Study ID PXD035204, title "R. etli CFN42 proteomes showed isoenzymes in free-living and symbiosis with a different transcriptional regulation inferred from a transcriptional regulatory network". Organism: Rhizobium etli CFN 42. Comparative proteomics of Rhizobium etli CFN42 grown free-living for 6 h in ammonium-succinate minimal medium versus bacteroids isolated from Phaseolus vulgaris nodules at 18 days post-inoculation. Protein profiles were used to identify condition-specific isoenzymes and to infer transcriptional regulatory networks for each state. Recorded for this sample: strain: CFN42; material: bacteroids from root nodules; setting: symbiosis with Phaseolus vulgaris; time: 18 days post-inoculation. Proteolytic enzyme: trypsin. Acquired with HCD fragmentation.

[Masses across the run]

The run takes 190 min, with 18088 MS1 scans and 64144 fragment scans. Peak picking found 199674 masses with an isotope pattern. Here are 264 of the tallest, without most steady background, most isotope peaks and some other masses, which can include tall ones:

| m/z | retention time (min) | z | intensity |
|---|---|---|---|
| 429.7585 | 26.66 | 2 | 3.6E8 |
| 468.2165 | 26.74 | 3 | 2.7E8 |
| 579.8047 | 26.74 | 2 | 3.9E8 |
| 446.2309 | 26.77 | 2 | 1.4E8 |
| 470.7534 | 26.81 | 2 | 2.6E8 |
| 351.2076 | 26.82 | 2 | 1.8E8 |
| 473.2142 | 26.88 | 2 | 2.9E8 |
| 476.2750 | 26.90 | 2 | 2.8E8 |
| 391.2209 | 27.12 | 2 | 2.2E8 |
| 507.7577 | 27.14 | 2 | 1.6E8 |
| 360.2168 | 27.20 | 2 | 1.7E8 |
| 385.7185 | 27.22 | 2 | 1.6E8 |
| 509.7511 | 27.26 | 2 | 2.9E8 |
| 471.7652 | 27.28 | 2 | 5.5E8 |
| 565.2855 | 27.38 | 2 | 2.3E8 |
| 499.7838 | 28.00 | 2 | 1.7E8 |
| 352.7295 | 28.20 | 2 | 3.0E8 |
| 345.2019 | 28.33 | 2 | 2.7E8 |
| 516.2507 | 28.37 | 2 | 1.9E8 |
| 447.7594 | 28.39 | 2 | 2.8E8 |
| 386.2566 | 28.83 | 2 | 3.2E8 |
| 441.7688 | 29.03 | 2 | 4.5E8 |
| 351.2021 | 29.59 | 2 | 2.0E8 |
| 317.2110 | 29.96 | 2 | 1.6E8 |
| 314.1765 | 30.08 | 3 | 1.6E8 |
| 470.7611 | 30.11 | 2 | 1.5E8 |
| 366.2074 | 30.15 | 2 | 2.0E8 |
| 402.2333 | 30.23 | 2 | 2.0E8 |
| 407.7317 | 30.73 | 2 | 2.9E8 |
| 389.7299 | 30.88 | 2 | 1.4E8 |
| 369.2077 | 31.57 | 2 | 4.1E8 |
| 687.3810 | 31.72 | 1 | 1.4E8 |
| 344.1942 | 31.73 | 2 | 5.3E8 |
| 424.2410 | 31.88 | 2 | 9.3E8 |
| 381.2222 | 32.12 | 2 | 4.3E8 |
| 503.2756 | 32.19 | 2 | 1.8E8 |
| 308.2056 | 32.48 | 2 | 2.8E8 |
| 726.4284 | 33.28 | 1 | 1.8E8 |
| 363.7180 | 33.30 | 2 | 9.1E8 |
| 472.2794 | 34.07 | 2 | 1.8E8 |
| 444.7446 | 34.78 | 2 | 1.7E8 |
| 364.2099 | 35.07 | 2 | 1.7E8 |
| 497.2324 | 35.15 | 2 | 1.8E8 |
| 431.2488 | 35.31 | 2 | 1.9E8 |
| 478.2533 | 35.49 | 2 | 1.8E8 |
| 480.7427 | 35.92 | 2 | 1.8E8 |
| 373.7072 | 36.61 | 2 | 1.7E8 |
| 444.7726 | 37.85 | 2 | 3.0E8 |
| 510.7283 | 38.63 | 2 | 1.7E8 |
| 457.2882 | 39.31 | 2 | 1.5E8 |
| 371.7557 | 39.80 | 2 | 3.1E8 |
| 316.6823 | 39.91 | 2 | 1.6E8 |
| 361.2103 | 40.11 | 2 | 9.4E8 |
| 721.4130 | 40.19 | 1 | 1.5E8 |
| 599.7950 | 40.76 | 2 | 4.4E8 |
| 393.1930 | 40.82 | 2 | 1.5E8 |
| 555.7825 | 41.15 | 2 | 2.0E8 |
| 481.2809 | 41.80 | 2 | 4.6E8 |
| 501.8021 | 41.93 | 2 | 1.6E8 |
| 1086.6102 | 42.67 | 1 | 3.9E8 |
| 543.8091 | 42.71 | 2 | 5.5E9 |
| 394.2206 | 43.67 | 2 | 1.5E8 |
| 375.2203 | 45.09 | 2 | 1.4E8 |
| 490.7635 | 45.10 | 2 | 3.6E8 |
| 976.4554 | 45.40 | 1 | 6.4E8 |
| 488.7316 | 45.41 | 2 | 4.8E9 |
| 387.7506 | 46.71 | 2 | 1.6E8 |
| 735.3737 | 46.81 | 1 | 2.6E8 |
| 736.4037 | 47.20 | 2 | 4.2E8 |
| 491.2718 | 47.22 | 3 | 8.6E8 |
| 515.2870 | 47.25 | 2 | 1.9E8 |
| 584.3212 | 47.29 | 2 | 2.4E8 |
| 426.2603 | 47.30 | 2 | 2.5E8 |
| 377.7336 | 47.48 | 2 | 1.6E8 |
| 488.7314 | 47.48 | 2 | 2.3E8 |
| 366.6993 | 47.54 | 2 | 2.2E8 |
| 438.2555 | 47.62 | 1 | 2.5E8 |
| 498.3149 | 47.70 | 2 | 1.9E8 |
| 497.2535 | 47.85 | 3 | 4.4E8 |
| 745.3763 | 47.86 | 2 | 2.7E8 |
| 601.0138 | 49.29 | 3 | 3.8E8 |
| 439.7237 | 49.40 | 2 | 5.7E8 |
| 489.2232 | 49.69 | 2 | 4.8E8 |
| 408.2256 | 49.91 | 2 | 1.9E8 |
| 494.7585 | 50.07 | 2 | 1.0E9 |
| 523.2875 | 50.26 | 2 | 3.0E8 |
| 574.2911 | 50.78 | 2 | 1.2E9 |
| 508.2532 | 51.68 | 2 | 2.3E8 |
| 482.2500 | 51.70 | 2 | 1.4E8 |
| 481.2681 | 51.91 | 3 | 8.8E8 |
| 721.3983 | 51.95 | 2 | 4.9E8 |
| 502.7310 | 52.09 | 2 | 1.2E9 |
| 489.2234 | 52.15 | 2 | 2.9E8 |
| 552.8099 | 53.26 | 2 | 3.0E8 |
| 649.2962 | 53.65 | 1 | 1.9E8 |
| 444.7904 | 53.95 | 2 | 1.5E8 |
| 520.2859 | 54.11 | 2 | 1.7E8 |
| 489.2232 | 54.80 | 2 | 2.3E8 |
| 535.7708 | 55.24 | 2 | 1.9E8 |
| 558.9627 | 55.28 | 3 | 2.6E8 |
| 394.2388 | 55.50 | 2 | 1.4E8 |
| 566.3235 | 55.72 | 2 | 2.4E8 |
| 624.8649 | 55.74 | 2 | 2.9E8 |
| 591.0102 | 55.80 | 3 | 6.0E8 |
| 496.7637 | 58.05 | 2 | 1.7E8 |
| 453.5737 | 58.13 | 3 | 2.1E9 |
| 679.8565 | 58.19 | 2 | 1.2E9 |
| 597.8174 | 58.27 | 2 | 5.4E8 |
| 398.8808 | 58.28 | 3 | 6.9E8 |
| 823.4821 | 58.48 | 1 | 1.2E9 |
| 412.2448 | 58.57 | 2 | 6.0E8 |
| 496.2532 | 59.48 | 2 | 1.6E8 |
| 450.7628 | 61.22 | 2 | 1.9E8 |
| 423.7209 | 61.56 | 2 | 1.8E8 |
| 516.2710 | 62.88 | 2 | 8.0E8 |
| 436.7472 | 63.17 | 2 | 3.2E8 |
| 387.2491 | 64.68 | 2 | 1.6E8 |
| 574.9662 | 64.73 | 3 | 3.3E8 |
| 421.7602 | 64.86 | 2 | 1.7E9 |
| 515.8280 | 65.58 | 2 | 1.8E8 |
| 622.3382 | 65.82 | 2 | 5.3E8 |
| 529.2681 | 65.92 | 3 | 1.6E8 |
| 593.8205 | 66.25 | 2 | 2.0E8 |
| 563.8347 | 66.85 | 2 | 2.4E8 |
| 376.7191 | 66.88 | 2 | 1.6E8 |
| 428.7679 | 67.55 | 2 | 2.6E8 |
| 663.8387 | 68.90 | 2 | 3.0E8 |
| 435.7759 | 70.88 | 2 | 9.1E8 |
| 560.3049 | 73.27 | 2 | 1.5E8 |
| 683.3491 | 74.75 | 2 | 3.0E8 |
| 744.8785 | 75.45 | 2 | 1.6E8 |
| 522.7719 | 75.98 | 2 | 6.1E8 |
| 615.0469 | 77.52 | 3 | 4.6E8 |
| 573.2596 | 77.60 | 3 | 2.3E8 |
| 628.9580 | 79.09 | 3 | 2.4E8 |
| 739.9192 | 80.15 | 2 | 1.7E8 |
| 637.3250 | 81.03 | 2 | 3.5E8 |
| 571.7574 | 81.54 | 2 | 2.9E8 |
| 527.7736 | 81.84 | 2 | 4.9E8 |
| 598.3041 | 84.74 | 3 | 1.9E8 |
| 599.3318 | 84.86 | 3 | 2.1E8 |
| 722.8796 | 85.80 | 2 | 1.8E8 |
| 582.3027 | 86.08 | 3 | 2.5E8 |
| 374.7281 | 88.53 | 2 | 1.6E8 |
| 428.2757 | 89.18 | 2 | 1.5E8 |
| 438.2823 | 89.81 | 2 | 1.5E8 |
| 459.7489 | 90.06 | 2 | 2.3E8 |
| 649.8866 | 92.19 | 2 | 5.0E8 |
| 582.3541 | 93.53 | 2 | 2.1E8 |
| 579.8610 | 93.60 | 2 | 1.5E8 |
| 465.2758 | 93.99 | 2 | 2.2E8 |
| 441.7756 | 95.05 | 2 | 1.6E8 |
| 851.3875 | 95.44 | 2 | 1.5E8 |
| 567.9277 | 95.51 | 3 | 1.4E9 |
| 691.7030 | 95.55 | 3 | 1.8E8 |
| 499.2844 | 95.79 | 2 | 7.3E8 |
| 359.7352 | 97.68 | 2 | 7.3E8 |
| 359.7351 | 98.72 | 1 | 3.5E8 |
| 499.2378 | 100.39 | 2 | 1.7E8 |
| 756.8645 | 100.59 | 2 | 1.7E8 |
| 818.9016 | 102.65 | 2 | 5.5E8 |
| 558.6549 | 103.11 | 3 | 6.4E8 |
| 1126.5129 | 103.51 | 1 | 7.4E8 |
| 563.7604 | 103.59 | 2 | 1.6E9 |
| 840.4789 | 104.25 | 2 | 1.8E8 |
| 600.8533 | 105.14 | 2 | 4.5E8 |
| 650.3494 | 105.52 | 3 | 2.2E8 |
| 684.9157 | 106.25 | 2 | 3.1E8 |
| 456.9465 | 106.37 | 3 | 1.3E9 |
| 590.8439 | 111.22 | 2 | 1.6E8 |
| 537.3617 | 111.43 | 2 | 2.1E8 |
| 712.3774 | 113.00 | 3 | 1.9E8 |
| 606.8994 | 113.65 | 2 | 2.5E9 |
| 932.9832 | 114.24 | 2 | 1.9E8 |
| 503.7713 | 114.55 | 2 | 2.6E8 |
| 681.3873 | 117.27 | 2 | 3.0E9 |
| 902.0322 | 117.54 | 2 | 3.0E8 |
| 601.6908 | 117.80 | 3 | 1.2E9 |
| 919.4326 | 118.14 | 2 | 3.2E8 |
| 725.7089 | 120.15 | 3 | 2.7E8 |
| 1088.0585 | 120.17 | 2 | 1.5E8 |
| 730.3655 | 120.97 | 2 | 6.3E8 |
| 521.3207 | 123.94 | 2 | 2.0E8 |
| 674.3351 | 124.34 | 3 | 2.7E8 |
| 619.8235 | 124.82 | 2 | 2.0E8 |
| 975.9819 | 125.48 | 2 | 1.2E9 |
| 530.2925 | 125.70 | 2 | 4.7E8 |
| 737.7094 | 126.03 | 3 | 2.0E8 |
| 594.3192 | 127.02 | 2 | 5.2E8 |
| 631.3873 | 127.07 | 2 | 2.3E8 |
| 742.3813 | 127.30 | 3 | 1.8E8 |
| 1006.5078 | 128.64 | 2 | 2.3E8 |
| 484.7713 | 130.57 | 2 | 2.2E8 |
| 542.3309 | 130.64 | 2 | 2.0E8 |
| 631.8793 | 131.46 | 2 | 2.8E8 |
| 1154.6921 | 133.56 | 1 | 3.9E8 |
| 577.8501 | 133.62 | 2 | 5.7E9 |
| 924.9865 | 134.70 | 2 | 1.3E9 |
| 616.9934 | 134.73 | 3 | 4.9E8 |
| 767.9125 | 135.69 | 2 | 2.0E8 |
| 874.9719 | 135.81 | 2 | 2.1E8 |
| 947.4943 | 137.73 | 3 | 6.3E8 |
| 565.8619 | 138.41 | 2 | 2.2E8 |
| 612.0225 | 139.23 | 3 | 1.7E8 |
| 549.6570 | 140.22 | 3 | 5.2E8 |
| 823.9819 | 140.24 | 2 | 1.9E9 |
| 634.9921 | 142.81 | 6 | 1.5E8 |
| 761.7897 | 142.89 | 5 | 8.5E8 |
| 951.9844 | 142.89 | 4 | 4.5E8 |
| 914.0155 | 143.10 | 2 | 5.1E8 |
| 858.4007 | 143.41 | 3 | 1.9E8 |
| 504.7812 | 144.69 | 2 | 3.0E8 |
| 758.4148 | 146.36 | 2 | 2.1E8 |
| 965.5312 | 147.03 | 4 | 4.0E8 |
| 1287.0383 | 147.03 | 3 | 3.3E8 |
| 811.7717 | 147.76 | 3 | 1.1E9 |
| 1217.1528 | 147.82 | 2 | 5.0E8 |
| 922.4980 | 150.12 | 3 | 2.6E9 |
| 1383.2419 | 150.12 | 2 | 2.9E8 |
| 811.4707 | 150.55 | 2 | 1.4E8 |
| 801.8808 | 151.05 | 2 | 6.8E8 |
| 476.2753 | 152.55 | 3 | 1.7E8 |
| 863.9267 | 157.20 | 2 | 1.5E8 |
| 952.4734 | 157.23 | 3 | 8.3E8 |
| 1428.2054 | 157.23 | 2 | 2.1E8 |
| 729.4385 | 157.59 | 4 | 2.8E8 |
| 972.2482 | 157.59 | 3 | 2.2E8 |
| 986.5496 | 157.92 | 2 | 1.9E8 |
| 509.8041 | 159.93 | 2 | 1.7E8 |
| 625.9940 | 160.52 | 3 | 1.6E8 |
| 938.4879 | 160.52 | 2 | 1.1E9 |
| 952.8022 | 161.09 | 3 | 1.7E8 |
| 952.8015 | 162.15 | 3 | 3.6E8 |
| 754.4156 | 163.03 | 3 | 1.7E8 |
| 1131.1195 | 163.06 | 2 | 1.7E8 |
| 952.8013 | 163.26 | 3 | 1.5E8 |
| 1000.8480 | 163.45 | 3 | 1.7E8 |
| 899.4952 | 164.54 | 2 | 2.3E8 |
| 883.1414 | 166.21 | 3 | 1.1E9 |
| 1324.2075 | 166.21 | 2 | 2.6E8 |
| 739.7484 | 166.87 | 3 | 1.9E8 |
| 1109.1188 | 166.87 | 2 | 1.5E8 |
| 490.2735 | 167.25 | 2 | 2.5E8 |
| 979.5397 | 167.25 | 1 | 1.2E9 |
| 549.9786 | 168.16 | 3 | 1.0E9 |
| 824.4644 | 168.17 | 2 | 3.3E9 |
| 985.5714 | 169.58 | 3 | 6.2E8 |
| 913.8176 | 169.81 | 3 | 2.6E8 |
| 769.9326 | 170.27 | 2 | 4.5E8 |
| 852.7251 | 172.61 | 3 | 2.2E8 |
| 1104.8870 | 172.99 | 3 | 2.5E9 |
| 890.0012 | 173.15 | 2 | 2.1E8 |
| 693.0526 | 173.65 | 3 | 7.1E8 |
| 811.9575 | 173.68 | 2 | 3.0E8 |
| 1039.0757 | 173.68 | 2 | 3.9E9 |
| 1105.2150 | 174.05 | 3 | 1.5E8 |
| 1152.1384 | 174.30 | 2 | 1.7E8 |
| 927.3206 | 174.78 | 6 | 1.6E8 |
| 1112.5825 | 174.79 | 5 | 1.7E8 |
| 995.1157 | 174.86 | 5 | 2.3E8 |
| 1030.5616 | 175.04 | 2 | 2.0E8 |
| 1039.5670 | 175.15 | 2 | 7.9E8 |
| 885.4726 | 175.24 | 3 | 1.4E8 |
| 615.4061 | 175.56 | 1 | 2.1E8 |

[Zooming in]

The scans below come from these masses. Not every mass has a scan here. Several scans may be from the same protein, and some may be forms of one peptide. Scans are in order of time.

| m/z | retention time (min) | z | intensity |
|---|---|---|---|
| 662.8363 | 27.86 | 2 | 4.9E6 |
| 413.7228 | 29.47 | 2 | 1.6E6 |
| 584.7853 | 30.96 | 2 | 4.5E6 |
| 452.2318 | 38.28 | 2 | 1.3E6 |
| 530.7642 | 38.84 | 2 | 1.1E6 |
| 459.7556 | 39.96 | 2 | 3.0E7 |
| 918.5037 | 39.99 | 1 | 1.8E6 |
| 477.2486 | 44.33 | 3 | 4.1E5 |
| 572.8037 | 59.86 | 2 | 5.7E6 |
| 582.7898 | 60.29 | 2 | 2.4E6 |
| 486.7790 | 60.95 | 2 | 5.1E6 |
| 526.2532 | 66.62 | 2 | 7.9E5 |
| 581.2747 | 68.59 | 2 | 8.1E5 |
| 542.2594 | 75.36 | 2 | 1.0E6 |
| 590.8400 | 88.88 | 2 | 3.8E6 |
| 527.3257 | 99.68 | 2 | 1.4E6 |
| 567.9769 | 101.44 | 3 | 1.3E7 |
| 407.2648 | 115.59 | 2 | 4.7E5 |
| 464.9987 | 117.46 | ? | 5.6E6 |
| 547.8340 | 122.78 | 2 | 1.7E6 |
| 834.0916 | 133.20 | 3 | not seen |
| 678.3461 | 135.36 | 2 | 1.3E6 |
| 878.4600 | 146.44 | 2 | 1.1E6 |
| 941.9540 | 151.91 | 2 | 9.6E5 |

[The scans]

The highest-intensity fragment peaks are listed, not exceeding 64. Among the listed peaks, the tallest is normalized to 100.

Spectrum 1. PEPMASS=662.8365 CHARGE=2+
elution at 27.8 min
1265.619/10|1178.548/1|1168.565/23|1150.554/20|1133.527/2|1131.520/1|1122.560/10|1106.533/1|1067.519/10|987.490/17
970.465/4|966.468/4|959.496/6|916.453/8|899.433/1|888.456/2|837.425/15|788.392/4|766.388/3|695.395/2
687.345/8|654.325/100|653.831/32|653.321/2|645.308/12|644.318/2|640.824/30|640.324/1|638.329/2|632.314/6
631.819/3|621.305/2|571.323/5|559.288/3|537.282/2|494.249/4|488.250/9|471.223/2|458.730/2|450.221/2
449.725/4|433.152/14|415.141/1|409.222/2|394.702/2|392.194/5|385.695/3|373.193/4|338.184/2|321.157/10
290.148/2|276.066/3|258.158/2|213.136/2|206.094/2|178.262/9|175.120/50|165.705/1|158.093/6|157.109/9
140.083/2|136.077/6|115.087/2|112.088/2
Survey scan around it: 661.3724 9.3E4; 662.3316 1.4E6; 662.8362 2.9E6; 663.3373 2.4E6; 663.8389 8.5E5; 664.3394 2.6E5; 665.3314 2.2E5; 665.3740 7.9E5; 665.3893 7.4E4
Peak identities:
- y1 +R, 175.120
- y2 +Y, 338.184
- y3 +A, 409.222
- y4 +Q, 537.282
- y5 +T, 638.329
- y6 +Q, 766.388
- y7 +A, 837.425
- y8 +E, 966.468
- y9 +T, 1067.519
- y10 +T, 1168.565
- b2 +RT, 258.158
- b4 +TE, 488.250
- b5 +A, 559.288
- b6 +Q, 687.345
- b7 +T, 788.392
- b7(2+), 394.702
- b8 +Q, 916.453
- b8(2+), 458.730
- b9 +A, 987.490
- b9(2+), 494.249
- b10 +Y, 1150.554
- y1-18, 157.109
- y1-17, 158.093
- y2-17, 321.157
- y3-17, 392.194
- y5-17, 621.305
- b4-17, 471.223
- b7-18(2+), 385.695
- b8-17, 899.433
- b8-18(2+), 449.725
- b8-17(2+), 450.221
- b9-17, 970.465
- b10-17, 1133.527
- a8, 888.456
- a9, 959.496
- a10, 1122.560
- prec-18(2+), 653.831
- prec-17(2+), 654.325
- imm(R-17), 112.088
- imm(Y), 136.077
Suggested sequence: RTTEAQTQAYR (very strong)
Protein: Hypothetical conserved protein (RHE_CH00833, Q2KBZ2)

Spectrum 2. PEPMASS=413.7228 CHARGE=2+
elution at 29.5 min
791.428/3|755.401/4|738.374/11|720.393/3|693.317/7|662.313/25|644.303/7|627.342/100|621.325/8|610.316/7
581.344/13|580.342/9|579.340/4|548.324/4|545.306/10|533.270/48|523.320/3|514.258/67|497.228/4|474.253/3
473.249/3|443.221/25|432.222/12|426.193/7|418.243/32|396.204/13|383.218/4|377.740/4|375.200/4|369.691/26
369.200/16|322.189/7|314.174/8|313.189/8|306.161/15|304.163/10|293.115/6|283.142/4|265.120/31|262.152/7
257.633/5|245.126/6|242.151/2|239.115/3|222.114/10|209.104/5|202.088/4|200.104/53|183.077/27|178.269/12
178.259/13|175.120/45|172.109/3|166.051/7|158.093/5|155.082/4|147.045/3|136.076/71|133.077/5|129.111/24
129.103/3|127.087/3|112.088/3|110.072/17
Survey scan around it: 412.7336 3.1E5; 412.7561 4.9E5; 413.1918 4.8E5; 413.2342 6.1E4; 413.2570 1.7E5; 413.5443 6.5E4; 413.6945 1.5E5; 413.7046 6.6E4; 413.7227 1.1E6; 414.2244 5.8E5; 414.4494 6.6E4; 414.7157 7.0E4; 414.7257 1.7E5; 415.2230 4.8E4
Peak identities:
- y1 +R, 175.120
- y2 +M, 306.161
- y3 +H, 443.221
- y4 +A, 514.258
- y4(2+), 257.633
- y5 +L, 627.342
- y5(2+), 314.174
- y6 +Q, 755.401
- b2 +AQ, 200.104
- b3 +L, 313.189
- y1-17, 158.093
- y3-17, 426.193
- y4-17, 497.228
- y5-17, 610.316
- y6-17, 738.374
- y6-17(2+), 369.691
- b2-17, 183.077
- a2, 172.109
- int. AH, 209.104
- int. QL, 242.151
- int. LAH, 322.189
- imm(H), 110.072
- imm(R-17), 112.088
Suggested sequence: AQLAHMR (very strong)
Protein: Hypothetical conserved protein (RHE_PF00106, Q2JZI7)

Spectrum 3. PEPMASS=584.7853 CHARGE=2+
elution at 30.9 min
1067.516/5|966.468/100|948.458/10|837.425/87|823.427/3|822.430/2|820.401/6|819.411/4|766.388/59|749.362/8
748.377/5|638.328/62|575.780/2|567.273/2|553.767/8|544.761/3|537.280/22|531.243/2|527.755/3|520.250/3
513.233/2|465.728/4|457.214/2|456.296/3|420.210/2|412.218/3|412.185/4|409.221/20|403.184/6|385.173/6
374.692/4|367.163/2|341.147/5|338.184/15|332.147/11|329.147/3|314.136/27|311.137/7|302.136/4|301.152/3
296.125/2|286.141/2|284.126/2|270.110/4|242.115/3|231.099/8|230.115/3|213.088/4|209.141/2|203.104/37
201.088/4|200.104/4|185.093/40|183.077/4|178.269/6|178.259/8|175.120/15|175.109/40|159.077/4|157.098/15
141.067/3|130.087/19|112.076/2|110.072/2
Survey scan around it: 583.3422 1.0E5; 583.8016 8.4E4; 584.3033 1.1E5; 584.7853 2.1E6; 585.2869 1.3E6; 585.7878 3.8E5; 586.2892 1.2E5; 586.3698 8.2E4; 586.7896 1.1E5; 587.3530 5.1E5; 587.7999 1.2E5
Compared with scan 1, the neutral mass is about 156.10 Da lighter. Recurring here: scan 1's y2, y3, y4, y5, y6, y7, y8 and y9. Shifted by that mass: scan 1's b4 to 332.147 (b3 here), b5 to 403.184 (b4 here), b6 to 531.243 (b5 here).
Peak identities:
- y1 +R, 175.120
- y2 +Y, 338.184
- y3 +A, 409.221
- y4 +Q, 537.280
- y5 +T, 638.328
- y6 +Q, 766.388
- y7 +A, 837.425
- y8 +E, 966.468
- y9 +T, 1067.516
- b2 +TT, 203.104
- b3 +E, 332.147
- b4 +A, 403.184
- b5 +Q, 531.243
- y4-17, 520.250
- y6-18, 748.377
- y6-17, 749.362
- y6-18(2+), 374.692
- y7-18, 819.411
- y7-17, 820.401
- y8-18, 948.458
- b2-18, 185.093
- b3-18, 314.136
- b4-18, 385.173
- b5-18, 513.233
- a2, 175.109
- prec-18(2+), 575.780
- int. EA-18, 183.077
- int. AQ, 200.104
- int. EA, 201.088
- int. TE-18, 213.088
- int. QT, 230.115
- int. TE, 231.099
- int. TEA-18, 284.126
- int. AQT, 301.152
- int. TEA, 302.136
- int. EAQ-18, 311.137
- int. EAQ, 329.147
Suggested sequence: TTEAQTQAYR (very strong)
Protein: Hypothetical conserved protein (RHE_CH00833, Q2KBZ2)

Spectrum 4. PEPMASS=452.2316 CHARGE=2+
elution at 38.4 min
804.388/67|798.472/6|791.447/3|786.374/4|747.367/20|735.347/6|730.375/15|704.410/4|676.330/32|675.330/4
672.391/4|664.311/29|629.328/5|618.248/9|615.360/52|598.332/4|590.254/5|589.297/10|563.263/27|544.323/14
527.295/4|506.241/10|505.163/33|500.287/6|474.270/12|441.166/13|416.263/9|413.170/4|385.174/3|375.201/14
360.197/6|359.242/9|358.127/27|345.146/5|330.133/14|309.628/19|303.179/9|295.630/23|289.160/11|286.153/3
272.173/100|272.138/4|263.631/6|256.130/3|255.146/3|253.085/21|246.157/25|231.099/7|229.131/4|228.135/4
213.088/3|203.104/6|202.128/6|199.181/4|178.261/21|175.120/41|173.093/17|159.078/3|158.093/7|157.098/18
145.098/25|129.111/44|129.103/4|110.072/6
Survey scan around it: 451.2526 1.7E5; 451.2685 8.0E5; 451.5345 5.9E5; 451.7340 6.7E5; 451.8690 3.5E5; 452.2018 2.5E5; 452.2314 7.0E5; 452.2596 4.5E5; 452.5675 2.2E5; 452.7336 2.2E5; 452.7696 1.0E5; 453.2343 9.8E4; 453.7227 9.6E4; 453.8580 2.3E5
Peak identities:
- y1 +R, 175.120
- y2 +A, 246.157
- y3 +L, 359.242
- y4 +D, 474.270
- y5 +D, 589.297
- y6 +S, 676.330
- y7 +A, 747.367
- y8 +G, 804.388
- b2 +VG, 157.098
- b3 +A, 228.135
- y1-17, 158.093
- y2-17, 229.131
- y8-18, 786.374
- a2, 129.103
Suggested sequence: VGASDDLAR (very strong)
Protein: DNA mismatch repair protein MutS (mutS, Q2KD76)

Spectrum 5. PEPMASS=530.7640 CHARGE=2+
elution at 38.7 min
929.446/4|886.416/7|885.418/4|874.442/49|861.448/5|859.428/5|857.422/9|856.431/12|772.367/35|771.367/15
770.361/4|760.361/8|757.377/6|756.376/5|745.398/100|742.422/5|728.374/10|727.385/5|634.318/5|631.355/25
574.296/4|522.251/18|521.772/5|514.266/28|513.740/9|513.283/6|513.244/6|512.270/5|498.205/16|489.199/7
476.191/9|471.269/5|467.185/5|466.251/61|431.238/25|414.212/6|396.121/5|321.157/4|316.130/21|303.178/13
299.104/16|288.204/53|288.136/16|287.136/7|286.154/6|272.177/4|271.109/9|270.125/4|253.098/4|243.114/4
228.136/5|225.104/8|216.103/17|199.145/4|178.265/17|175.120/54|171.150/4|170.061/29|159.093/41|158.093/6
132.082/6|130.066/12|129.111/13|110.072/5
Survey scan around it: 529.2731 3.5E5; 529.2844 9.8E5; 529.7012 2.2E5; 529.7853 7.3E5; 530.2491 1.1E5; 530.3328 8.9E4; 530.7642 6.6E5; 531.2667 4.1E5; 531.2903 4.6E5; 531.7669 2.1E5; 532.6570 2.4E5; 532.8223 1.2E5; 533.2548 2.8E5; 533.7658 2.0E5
Peak identities:
- y1 +R, 175.120
- y2 +Q, 303.178
- y3 +Q, 431.238
- y5 +TV, 631.355
- y6 +N, 745.398
- y7 +E, 874.442
- b2 +WE, 316.130
- b7, 886.416
- y1-17, 158.093
- y2-17, 286.154
- y3-17, 414.212
- y4-17, 513.283
- y6-18, 727.385
- y6-17, 728.374
- y7-18, 856.431
- y7-17, 857.422
- a2, 288.136
- prec-17(2+), 522.251
- int. VQ, 228.136
- imm(W), 159.093
Suggested sequence: WENTVQQR (very strong)
Protein: Hypothetical conserved protein (RHE_PF00106, Q2JZI7)

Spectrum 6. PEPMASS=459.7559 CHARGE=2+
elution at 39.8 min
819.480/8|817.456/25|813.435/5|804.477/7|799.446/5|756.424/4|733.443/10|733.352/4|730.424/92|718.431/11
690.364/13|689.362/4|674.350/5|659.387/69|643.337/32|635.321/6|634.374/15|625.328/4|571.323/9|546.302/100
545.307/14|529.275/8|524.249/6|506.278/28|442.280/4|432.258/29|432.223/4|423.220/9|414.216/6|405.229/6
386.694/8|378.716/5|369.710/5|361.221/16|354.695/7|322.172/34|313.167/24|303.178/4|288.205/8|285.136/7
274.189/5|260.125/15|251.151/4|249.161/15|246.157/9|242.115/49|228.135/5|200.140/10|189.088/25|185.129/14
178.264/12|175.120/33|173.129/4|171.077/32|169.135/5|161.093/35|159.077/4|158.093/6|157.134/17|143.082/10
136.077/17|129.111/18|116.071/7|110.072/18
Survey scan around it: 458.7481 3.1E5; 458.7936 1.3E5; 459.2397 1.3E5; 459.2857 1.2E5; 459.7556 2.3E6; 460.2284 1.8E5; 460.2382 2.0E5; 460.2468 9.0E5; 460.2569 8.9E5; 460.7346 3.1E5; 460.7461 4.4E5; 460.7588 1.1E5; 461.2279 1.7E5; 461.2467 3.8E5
Peak identities:
- y1 +R, 175.120
- y2 +V, 274.189
- y3 +S, 361.221
- y4 +A, 432.258
- y5 +N, 546.302
- y6 +L, 659.387
- y7 +A, 730.424
- y8 +S, 817.456
- b2 +TS, 189.088
- b3 +A, 260.125
- y1-17, 158.093
- y5-17, 529.275
- y8-18, 799.446
- b2-18, 171.077
- b3-18, 242.115
- a2, 161.093
- int. AL-28, 157.134
- int. SA, 159.077
- int. AL, 185.129
- int. LN-28, 200.140
- int. LN, 228.135
Suggested sequence: TSALNASVR (very strong)
Protein: Hypothetical conserved protein (RHE_CH03336, Q2K4Y7)
Probable second peptide in the scan: YLHTMVR [z=2] - y3 405.229, b3 414.216, y4 506.278, y5 643.337, y6 756.424

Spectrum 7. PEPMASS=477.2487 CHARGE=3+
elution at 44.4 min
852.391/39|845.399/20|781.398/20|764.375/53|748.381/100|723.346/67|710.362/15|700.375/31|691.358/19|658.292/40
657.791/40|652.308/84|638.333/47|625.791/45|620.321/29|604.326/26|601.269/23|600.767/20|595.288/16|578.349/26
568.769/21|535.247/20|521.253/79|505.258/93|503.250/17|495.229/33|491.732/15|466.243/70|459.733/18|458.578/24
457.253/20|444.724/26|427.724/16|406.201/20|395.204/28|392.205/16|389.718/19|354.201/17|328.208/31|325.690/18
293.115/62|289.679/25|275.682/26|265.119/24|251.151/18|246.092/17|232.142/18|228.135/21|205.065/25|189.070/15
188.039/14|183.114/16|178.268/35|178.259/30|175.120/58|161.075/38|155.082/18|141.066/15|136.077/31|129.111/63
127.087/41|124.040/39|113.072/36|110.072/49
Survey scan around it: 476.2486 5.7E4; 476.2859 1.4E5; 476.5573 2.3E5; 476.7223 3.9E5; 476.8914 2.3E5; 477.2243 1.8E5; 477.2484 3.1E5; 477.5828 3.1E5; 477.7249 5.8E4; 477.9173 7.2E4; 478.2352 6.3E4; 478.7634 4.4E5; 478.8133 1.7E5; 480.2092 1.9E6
Peak identities: none made
Suggested sequence: unidentified

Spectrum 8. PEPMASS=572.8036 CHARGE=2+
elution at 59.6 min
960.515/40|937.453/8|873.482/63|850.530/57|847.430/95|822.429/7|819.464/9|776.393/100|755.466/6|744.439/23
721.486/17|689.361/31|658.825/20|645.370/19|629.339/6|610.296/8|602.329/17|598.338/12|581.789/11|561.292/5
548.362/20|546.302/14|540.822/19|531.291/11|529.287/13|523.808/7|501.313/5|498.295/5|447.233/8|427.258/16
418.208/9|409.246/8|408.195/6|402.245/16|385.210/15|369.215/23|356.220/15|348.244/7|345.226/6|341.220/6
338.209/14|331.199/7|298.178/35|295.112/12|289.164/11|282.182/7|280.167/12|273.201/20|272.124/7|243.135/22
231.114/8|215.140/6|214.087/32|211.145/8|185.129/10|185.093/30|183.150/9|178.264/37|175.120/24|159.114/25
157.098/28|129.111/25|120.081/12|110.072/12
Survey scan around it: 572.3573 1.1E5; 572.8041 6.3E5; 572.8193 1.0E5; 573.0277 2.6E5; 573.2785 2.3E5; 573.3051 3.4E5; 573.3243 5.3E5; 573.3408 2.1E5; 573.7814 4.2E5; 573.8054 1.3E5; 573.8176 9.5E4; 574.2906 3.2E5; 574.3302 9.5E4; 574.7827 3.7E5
Peak identities:
- y1 +R, 175.120
- y3 +GG, 289.164
- y4 +E, 418.208
- y5 +I, 531.291
- y6 +A, 602.329
- y7 +S, 689.361
- y8 +S, 776.393
- y9 +A, 847.430
- y10 +L, 960.515
- y11(2+) +P, 529.287
- b2 +SP, 185.093
- b3 +L, 298.178
- b4 +A, 369.215
- b3-18, 280.167
- a2, 157.098
- a4, 341.220
- int. PLA, 282.182
Suggested sequence: SPLASSAIEGGR (very strong)
Protein: Hypothetical conserved protein (RHE_CH00833, Q2KBZ2)

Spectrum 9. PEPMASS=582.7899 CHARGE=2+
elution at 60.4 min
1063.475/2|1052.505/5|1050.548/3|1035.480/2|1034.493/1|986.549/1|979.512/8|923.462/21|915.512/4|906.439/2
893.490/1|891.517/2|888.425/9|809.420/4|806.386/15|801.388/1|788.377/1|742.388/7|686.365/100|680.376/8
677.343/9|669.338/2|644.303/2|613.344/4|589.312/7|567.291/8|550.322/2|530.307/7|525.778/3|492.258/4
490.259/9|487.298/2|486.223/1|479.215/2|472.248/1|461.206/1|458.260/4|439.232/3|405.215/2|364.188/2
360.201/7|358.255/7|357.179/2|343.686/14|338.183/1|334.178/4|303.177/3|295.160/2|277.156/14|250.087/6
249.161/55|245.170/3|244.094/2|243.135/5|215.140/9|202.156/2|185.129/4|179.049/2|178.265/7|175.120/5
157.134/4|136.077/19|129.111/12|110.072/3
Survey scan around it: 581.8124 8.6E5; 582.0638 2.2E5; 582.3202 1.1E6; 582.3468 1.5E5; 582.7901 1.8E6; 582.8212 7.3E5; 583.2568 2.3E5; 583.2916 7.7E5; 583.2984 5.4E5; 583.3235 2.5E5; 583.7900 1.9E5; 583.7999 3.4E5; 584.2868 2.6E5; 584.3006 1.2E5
Peak identities:
- y1 +R, 175.120
- y2 +Y, 338.183
- y4 +PG, 492.258
- y5 +P, 589.312
- y5(2+), 295.160
- y6 +P, 686.365
- y6(2+), 343.686
- y7 +D, 801.388
- y8 +S, 888.425
- b2 +YI, 277.156
- b3 +S, 364.188
- b4 +D, 479.215
- y6-17, 669.338
- b4-18, 461.206
- a2, 249.161
- imm(Y), 136.077
Suggested sequence: YISDPPPGYR (very strong)
Protein: Hypothetical conserved protein (RHE_CH00833, Q2KBZ2)

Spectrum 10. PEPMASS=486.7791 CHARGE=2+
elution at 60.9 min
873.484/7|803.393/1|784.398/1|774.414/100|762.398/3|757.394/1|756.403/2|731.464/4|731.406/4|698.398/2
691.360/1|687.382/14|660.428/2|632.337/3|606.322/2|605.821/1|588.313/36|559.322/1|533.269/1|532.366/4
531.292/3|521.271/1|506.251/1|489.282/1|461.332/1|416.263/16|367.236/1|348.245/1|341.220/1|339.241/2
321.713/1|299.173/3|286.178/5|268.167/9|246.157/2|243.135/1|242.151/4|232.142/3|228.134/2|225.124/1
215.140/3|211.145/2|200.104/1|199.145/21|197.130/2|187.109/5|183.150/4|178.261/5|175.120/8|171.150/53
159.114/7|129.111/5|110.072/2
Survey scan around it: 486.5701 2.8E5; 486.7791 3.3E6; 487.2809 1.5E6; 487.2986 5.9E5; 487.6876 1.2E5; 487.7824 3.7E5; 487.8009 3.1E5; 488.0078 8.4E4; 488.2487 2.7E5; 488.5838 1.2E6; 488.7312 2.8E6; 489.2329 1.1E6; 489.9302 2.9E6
Peak identities:
- y1 +R, 175.120
- y2 +G, 232.142
- y5 +VSN(deam), 533.269
- y6 +V, 632.337
- y7 +V, 731.406
- b2 +IQ, 242.151
- b3 +V, 341.220
- b2-17, 225.124
Suggested sequence: IQVVVSN(deam)GR (weak)
Protein: Hypothetical conserved protein (RHE_PF00106, Q2JZI7), if the peptide is right

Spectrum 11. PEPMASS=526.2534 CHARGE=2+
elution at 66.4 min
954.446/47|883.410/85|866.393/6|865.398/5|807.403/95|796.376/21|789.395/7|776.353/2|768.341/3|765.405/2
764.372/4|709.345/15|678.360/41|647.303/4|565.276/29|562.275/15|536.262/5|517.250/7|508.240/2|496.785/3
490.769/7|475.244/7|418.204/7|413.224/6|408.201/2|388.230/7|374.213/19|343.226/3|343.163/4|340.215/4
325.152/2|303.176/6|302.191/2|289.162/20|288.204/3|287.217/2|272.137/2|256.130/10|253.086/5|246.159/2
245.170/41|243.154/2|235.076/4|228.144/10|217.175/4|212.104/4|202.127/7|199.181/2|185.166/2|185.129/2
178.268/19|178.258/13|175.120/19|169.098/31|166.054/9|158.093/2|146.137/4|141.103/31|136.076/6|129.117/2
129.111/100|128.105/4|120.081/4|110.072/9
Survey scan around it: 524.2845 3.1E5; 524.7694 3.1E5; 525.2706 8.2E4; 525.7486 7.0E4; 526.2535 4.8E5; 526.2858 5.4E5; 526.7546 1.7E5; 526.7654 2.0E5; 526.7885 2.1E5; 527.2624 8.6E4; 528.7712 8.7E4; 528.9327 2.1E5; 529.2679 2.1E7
Peak identities: none made
Suggested sequence: unassigned

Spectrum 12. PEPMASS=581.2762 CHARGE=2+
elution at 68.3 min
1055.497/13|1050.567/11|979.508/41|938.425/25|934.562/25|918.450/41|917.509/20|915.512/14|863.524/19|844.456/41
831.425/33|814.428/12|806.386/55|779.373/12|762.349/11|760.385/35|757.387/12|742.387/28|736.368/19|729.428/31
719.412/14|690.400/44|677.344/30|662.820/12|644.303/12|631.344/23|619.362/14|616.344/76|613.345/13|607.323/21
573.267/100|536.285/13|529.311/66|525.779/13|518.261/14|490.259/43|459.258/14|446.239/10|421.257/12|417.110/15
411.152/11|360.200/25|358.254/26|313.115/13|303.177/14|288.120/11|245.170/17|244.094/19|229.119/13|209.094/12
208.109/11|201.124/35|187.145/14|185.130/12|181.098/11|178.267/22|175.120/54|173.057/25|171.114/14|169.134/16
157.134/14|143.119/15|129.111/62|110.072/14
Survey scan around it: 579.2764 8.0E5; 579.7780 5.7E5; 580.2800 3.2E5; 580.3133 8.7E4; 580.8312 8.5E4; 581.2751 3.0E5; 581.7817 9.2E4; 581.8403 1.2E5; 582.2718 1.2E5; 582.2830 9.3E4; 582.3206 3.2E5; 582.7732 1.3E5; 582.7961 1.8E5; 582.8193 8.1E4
Peak identities:
- y1 +R, 175.120
- y4 +DEV, 518.261
- y5 +L, 631.344
- y6 +E, 760.385
- y7 +A, 831.425
- y8 +S, 918.450
- b2 +DG, 173.057
- b3 +A, 244.094
- b4-18, 313.115
Suggested sequence: DGASAELDEVR (very strong)
Protein: DNA mismatch repair protein MutS (mutS, Q2KD76)
Probable second peptide in the scan: QPSDEADVFR [z=2] - y3 421.257, y4 536.285, y5 607.323, y6 736.368, y8 938.425

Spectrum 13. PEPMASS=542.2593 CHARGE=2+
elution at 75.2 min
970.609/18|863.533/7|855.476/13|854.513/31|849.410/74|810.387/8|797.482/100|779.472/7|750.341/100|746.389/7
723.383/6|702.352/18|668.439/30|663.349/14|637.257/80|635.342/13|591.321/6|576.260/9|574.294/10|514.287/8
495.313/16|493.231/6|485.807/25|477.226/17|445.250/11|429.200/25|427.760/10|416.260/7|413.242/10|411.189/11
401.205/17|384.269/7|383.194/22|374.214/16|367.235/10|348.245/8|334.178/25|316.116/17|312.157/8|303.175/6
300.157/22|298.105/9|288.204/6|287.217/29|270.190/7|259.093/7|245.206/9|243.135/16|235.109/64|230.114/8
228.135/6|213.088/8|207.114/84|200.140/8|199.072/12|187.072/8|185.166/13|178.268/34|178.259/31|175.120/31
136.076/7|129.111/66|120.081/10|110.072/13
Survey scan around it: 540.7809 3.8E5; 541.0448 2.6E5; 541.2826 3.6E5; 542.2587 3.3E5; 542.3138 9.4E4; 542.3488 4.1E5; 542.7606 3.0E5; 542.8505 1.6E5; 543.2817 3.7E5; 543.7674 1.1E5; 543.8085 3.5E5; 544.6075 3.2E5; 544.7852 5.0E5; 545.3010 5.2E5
Peak identities:
- y1 +R, 175.120
- y4 +C(cam)AA, 477.226
- y5 +C(cam), 637.257
- y6 +I, 750.341
- y7 +V, 849.410
- b2 +SF, 235.109
- b3 +V, 334.178
- a2, 207.114
- imm(F), 120.081
Suggested sequence: SFVIC(cam)C(cam)AAR (very strong)
Protein: Hypothetical conserved protein (RHE_PF00106, Q2JZI7)

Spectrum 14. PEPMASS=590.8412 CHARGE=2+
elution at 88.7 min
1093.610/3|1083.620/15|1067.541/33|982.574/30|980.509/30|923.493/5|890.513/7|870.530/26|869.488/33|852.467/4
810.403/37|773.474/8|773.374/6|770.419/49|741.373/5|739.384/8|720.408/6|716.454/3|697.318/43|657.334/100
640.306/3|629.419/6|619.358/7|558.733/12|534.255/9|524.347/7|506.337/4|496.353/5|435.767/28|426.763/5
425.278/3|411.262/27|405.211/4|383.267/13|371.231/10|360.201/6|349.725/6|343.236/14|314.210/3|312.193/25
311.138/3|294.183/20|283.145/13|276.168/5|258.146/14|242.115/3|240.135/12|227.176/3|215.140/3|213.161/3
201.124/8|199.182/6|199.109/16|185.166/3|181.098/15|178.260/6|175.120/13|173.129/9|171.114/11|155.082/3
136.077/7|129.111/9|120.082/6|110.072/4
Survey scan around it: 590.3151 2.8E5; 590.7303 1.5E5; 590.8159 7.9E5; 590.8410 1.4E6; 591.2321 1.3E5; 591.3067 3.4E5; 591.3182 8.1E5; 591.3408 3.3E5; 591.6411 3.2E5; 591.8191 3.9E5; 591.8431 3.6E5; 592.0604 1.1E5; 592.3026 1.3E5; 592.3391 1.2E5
Peak identities:
- y1 +R, 175.120
- y3 +GQ, 360.201
- y6 +PAE, 657.334
- y7 +L, 770.419
- y8 +V, 869.488
- y9 +L, 982.574
- y10 +T, 1083.620
- b2 +PT, 199.109
- b3 +L, 312.193
- b4 +V, 411.262
- b5 +L, 524.347
- y6-17, 640.306
- y8-17, 852.467
- b2-18, 181.098
- b3-18, 294.183
- b5-18, 506.337
- a2, 171.114
- a4, 383.267
- a5, 496.353
- int. LV-28, 185.166
- int. LV, 213.161
- int. TL, 215.140
- int. TLV, 314.210
Suggested sequence: PTLVLPAEGQR (very strong)
Protein: Hypothetical conserved protein (RHE_CH00833, Q2KBZ2)

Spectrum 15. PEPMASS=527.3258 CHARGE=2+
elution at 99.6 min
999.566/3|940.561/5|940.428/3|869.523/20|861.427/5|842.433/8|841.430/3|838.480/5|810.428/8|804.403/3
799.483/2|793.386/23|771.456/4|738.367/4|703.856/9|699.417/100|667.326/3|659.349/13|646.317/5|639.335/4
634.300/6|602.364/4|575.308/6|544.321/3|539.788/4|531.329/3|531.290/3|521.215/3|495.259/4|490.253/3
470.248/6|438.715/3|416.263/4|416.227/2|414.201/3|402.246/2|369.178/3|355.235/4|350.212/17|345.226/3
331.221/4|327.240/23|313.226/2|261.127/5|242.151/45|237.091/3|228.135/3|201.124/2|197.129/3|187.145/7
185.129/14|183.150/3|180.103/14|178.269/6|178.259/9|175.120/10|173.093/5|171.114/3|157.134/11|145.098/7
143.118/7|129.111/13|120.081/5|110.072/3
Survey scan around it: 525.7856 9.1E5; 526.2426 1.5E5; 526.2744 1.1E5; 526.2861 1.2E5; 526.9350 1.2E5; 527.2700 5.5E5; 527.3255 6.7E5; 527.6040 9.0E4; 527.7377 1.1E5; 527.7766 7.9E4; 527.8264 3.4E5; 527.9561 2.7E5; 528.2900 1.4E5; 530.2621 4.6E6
Peak identities:
- y1 +R, 175.120
- y3 +VA, 345.226
- y5 +SV, 531.329
- y6 +A, 602.364
- y7 +P, 699.417
- y7(2+), 350.212
- y9 +GL, 869.523
- y10 +A, 940.561
- b2 +LA, 185.129
- b3 +G, 242.151
- b4 +L, 355.235
- a2, 157.134
- a4, 327.240
- int. GL-28, 143.118
- int. GL, 171.114
Suggested sequence: LAGLPASVVAR (very strong)
Protein: DNA mismatch repair protein MutS (mutS, Q2KD76)

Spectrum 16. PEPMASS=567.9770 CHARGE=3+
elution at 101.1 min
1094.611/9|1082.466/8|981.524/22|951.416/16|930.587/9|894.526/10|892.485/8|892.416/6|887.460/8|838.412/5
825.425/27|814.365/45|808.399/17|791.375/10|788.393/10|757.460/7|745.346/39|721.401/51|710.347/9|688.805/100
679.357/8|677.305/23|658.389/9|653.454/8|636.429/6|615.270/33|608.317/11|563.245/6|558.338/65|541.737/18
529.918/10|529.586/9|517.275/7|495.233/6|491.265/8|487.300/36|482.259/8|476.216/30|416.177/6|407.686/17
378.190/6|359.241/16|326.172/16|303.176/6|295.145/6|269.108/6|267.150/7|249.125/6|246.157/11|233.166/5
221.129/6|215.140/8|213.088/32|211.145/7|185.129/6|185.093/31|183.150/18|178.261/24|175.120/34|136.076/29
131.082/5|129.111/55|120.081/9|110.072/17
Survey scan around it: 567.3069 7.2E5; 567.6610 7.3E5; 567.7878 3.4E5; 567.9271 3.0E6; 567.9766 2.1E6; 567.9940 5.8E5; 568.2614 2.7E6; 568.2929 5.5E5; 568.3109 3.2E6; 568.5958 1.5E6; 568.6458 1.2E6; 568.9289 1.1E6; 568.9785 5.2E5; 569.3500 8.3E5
Peak identities: none made
Suggested sequence: no confident match
Several fragments fit a peptide of similar m/z: DPIFFMHHC(cam)NIDR [z=3] - y1 175.120, b2 213.088, b3 326.172, y4 517.275, y5 677.305, y6 814.365, y7 951.416, y8 1082.466

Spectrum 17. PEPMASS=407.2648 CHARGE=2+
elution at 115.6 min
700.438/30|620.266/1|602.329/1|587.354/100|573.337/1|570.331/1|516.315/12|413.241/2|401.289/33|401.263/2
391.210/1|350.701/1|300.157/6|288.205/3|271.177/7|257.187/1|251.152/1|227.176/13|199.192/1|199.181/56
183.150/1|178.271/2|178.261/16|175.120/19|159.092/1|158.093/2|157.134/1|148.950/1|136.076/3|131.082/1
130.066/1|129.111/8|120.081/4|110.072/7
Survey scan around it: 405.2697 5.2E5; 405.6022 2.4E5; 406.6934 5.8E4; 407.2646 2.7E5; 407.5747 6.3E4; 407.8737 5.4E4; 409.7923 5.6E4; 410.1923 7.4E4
Peak identities:
- y1 +R, 175.120
- y2 +L, 288.205
- y3 +I, 401.289
- y4 +D, 516.315
- y5 +A, 587.354
- y6 +L, 700.438
- b2 +LL, 227.176
- b4 +AD, 413.241
- y1-17, 158.093
- y2-17, 271.177
- y5-17, 570.331
- a2, 199.181
- int. LAD, 300.157
Suggested sequence: LLADILR (strong); LLADLIR (very weak)
Protein: DNA mismatch repair protein MutS (mutS, Q2KD76)

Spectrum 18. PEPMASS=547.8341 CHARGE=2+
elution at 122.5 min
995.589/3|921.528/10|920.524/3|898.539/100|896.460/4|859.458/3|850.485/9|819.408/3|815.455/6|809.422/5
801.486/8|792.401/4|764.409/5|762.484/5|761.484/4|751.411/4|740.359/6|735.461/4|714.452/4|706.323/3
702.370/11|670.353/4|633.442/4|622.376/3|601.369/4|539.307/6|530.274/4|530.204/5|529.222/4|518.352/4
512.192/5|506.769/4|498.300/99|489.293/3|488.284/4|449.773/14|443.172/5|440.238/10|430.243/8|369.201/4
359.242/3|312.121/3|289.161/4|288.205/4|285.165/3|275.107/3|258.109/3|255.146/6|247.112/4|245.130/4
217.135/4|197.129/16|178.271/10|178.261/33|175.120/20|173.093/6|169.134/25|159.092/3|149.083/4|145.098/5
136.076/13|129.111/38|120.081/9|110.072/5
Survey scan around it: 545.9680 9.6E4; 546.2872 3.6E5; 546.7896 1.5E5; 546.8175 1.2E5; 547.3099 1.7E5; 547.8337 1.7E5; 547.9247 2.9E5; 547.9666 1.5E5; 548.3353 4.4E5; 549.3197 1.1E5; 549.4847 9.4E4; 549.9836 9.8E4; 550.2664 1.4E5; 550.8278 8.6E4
Peak identities:
- y1 +R, 175.120
- y2 +I, 288.205
- y3 +A, 359.242
- y4 +E, 488.284
- y5 +L, 601.369
- y6 +L, 714.452
- y7 +S, 801.486
- y8 +P, 898.539
- y8(2+), 449.773
- y9 +P, 995.589
- y9(2+), 498.300
- b2 +VP, 197.129
- y9-18(2+), 489.293
- a2, 169.134
Suggested sequence: VPPSLLEAIR (very strong)
Protein: Hypothetical conserved protein (RHE_PF00106, Q2JZI7)

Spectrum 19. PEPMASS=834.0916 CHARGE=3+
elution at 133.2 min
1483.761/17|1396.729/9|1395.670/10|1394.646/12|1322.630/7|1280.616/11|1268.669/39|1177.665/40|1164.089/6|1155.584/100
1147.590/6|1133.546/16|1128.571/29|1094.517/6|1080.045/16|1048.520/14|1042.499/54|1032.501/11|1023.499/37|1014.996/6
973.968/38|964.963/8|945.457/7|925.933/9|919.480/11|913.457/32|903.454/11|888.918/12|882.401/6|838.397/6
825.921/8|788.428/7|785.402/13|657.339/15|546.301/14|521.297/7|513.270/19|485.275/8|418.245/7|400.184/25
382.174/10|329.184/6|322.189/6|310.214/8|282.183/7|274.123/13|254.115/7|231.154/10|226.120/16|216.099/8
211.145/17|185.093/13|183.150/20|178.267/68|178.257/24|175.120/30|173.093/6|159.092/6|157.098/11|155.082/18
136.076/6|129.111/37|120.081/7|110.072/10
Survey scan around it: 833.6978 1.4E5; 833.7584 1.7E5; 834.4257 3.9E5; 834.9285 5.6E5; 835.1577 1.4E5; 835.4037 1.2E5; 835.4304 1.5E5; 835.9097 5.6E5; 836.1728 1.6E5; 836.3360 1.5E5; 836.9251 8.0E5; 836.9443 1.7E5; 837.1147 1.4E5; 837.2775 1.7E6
Peak identities:
- y1 +R, 175.120
- y4 +AAT, 418.245
- y5 +Q, 546.301
- y7 +EI, 788.428
- y8 +D, 903.454
- y9 +E, 1032.501
- y10 +T, 1133.546
- y11 +F, 1280.616
- y15(2+), 838.397
- y16(2+) +T, 888.918
- y17(2+) +L, 945.457
- y18(2+) +G, 973.968
- y19(2+) +V, 1023.499
- y20(2+) +L, 1080.045
- y21(2+) +P, 1128.571
- y22(2+) +A, 1164.089
- b2 +AT, 173.093
- y18-18(2+), 964.963
- y19-17(2+), 1014.996
- y22-17(2+), 1155.584
- b2-18, 155.082
- b3-18, 226.120
- int. VG, 157.098
- int. PL-28, 183.150
- int. PL, 211.145
- int. APL, 282.183
- int. PLV, 310.214
- imm(H), 110.072
- imm(F), 120.081
Suggested sequence: ATAPLVGLTSGHNFTEDEIQAATR picked at isotope +1 (very strong)
Protein: Hypothetical conserved protein (RHE_PF00106, Q2JZI7)

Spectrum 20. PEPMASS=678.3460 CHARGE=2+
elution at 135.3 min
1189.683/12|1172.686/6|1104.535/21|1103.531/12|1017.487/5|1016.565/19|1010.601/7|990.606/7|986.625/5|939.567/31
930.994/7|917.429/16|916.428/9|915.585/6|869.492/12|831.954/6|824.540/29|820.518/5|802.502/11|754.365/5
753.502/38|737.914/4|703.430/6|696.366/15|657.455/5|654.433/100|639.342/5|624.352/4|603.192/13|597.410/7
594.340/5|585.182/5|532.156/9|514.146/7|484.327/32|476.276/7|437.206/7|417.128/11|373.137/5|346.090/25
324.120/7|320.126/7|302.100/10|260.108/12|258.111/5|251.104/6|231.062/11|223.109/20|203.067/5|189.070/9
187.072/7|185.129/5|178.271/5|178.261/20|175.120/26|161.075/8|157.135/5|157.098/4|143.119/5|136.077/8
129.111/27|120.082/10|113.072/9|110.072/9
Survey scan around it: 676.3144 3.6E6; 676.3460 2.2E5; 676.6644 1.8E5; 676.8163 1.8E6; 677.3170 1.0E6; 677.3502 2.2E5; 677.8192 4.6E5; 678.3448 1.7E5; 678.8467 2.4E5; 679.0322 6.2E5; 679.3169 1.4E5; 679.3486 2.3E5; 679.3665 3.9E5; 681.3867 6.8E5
Peak identities:
- y1 +R, 175.120
- y4 +PVI, 484.327
- y5 +L, 597.410
- y6 +G, 654.433
- y7 +V, 753.502
- y8 +A, 824.540
- y9 +D, 939.567
- y10 +A, 1010.601
- b2 +DD, 231.062
- b3 +D, 346.090
- b4 +A, 417.128
- b5 +D, 532.156
- b6 +A, 603.192
- b5-18, 514.146
- b6-18, 585.182
- a2, 203.067
- int. VG, 157.098
- int. DA, 187.072
- int. ADA, 258.111
- int. DDA, 302.100
- int. DADA, 373.137
Suggested sequence: DDDADAVGLPVIR (very strong)
Protein: Hypothetical conserved protein (RHE_PF00106, Q2JZI7)

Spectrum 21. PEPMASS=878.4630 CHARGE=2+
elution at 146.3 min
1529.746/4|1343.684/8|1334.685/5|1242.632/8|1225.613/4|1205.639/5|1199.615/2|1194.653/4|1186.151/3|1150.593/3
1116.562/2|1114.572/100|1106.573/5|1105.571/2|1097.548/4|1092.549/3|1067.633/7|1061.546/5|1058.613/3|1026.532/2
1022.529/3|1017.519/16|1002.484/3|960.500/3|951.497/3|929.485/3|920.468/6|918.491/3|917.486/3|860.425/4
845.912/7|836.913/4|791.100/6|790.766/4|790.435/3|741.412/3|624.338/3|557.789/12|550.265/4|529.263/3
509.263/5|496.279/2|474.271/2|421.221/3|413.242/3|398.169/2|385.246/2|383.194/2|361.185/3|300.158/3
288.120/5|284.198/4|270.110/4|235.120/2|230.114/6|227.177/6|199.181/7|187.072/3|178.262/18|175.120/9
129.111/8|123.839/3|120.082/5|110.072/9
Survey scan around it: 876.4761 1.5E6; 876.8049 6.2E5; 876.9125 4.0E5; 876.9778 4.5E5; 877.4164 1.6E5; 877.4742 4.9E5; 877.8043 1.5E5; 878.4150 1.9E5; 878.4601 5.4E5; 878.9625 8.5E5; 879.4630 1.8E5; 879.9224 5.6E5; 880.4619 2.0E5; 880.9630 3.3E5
Peak identities:
- y1 +R, 175.120
- y3 +GE, 361.185
- y4 +L, 474.271
- y7 +PWY, 920.468
- y8 +P, 1017.519
- y8(2+), 509.263
- y9 +P, 1114.572
- y9(2+), 557.789
- y10 +Q, 1242.632
- y11 +T, 1343.684
- y13 +GE, 1529.746
- b2 +LL, 227.177
- b3 +G, 284.198
- b4 +E, 413.242
- y9-17, 1097.548
- y10-17, 1225.613
- b5-18, 496.279
- b6-18, 624.338
- a2, 199.181
- a4, 385.246
- int. GE, 187.072
- int. TQ, 230.114
- int. GET-18, 270.110
- int. GET, 288.120
- int. LGE, 300.158
Suggested sequence: LLGETQPPPWYLGER (very strong)
Protein: Hypothetical conserved protein (RHE_PF00106, Q2JZI7)

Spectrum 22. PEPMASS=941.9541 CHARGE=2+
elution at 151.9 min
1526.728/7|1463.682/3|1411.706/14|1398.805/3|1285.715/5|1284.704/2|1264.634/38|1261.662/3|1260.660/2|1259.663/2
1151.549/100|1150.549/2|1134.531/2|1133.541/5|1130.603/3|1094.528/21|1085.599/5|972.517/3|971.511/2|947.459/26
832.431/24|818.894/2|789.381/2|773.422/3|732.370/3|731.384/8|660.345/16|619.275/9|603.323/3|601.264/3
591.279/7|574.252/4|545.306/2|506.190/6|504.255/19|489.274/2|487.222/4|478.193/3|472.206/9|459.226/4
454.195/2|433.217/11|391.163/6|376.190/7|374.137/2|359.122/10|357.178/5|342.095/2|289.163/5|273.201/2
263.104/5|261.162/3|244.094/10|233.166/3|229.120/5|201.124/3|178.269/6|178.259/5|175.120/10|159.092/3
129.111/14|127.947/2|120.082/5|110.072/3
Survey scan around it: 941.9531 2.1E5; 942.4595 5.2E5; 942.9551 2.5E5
Peak identities:
- y1 +R, 175.120
- y3 +GG, 289.163
- y5 +GS, 433.217
- y6 +A, 504.255
- y7 +V, 603.323
- y8 +G, 660.345
- y9 +A, 731.384
- y10 +T, 832.431
- y11 +D, 947.459
- y12 +F, 1094.528
- y13 +G, 1151.549
- y14 +L, 1264.634
- y15 +F, 1411.706
- y16 +D, 1526.728
- b2 +LD, 229.120
- b3 +Q, 357.178
- b4 +D, 472.206
- b5 +F, 619.275
- b7 +LG, 789.381
- y13-18, 1133.541
- y17-18(2+), 818.894
- b4-18, 454.195
- b5-18, 601.264
- a2, 201.124
- a5, 591.279
- int. FL-28, 233.166
- int. DQ, 244.094
- int. FL, 261.162
- int. DF, 263.104
- int. DQD, 359.122
- int. DFL, 376.190
- int. QDF, 391.163
- int. DQDF, 506.190
- imm(F), 120.082
Suggested sequence: LDQDFLGFDTAGVAGSGGR (very strong)
Protein: Hypothetical conserved protein (RHE_PF00106, Q2JZI7)

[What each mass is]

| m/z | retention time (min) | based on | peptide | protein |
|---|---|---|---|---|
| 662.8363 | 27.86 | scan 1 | RTTEAQTQAYR | Hypothetical conserved protein (Q2KBZ2) |
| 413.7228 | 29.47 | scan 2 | AQLAHMR | Hypothetical conserved protein (Q2JZI7) |
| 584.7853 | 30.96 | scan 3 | TTEAQTQAYR | Hypothetical conserved protein (Q2KBZ2) |
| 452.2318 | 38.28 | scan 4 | VGASDDLAR | mutS |
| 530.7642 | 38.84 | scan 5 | WENTVQQR | Hypothetical conserved protein (Q2JZI7) |
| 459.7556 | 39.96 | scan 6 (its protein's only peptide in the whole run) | TSALNASVR | Hypothetical conserved protein (Q2K4Y7) (rests on one peptide) |
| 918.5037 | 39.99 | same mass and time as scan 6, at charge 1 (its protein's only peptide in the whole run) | TSALNASVR | Hypothetical conserved protein (Q2K4Y7) (rests on one peptide) |
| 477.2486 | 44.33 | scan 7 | no label | - |
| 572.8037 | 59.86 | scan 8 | SPLASSAIEGGR | Hypothetical conserved protein (Q2KBZ2) |
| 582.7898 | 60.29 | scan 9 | YISDPPPGYR | Hypothetical conserved protein (Q2KBZ2) |
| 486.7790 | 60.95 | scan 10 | IQVVVSN(deam)GR (only a guess) | Hypothetical conserved protein (Q2JZI7), if the peptide is right |
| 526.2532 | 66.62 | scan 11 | no label | - |
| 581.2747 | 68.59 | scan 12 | DGASAELDEVR | mutS |
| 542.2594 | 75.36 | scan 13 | SFVIC(cam)C(cam)AAR | Hypothetical conserved protein (Q2JZI7) |
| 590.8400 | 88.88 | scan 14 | PTLVLPAEGQR | Hypothetical conserved protein (Q2KBZ2) |
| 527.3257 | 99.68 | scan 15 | LAGLPASVVAR | mutS |
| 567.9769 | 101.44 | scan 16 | no label | - |
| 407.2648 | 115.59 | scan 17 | LLADILR | mutS |
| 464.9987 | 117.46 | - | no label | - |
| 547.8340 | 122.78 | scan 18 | VPPSLLEAIR | Hypothetical conserved protein (Q2JZI7) |
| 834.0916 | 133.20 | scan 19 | ATAPLVGLTSGHNFTEDEIQAATR picked at isotope +1 | Hypothetical conserved protein (Q2JZI7) |
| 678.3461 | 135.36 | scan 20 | DDDADAVGLPVIR | Hypothetical conserved protein (Q2JZI7) |
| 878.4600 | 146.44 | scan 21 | LLGETQPPPWYLGER | Hypothetical conserved protein (Q2JZI7) |
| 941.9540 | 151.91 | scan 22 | LDQDFLGFDTAGVAGSGGR | Hypothetical conserved protein (Q2JZI7) |

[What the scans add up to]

- Scans 1, 3, 8, 9 and 14: 5 peptides of Hypothetical conserved protein (RHE_CH00833, Q2KBZ2). These scans cover residues 68-78, 122-144 and 160-169 of its 209 residues.
- Scans 2, 5, 13, 18, 19, 20, 21 and 22: 8 peptides of Hypothetical conserved protein (RHE_PF00106, Q2JZI7). These scans cover residues 35-58, 74-88, 186-204, 379-391, 419-437, 632-638 and 904-911 of its 914 residues. Scan 10 may belong here too.
- Scans 4, 12, 15 and 17: 4 peptides of DNA mismatch repair protein MutS (mutS, Q2KD76). These scans cover residues 190-196, 460-470, 705-713 and 826-836 of its 908 residues.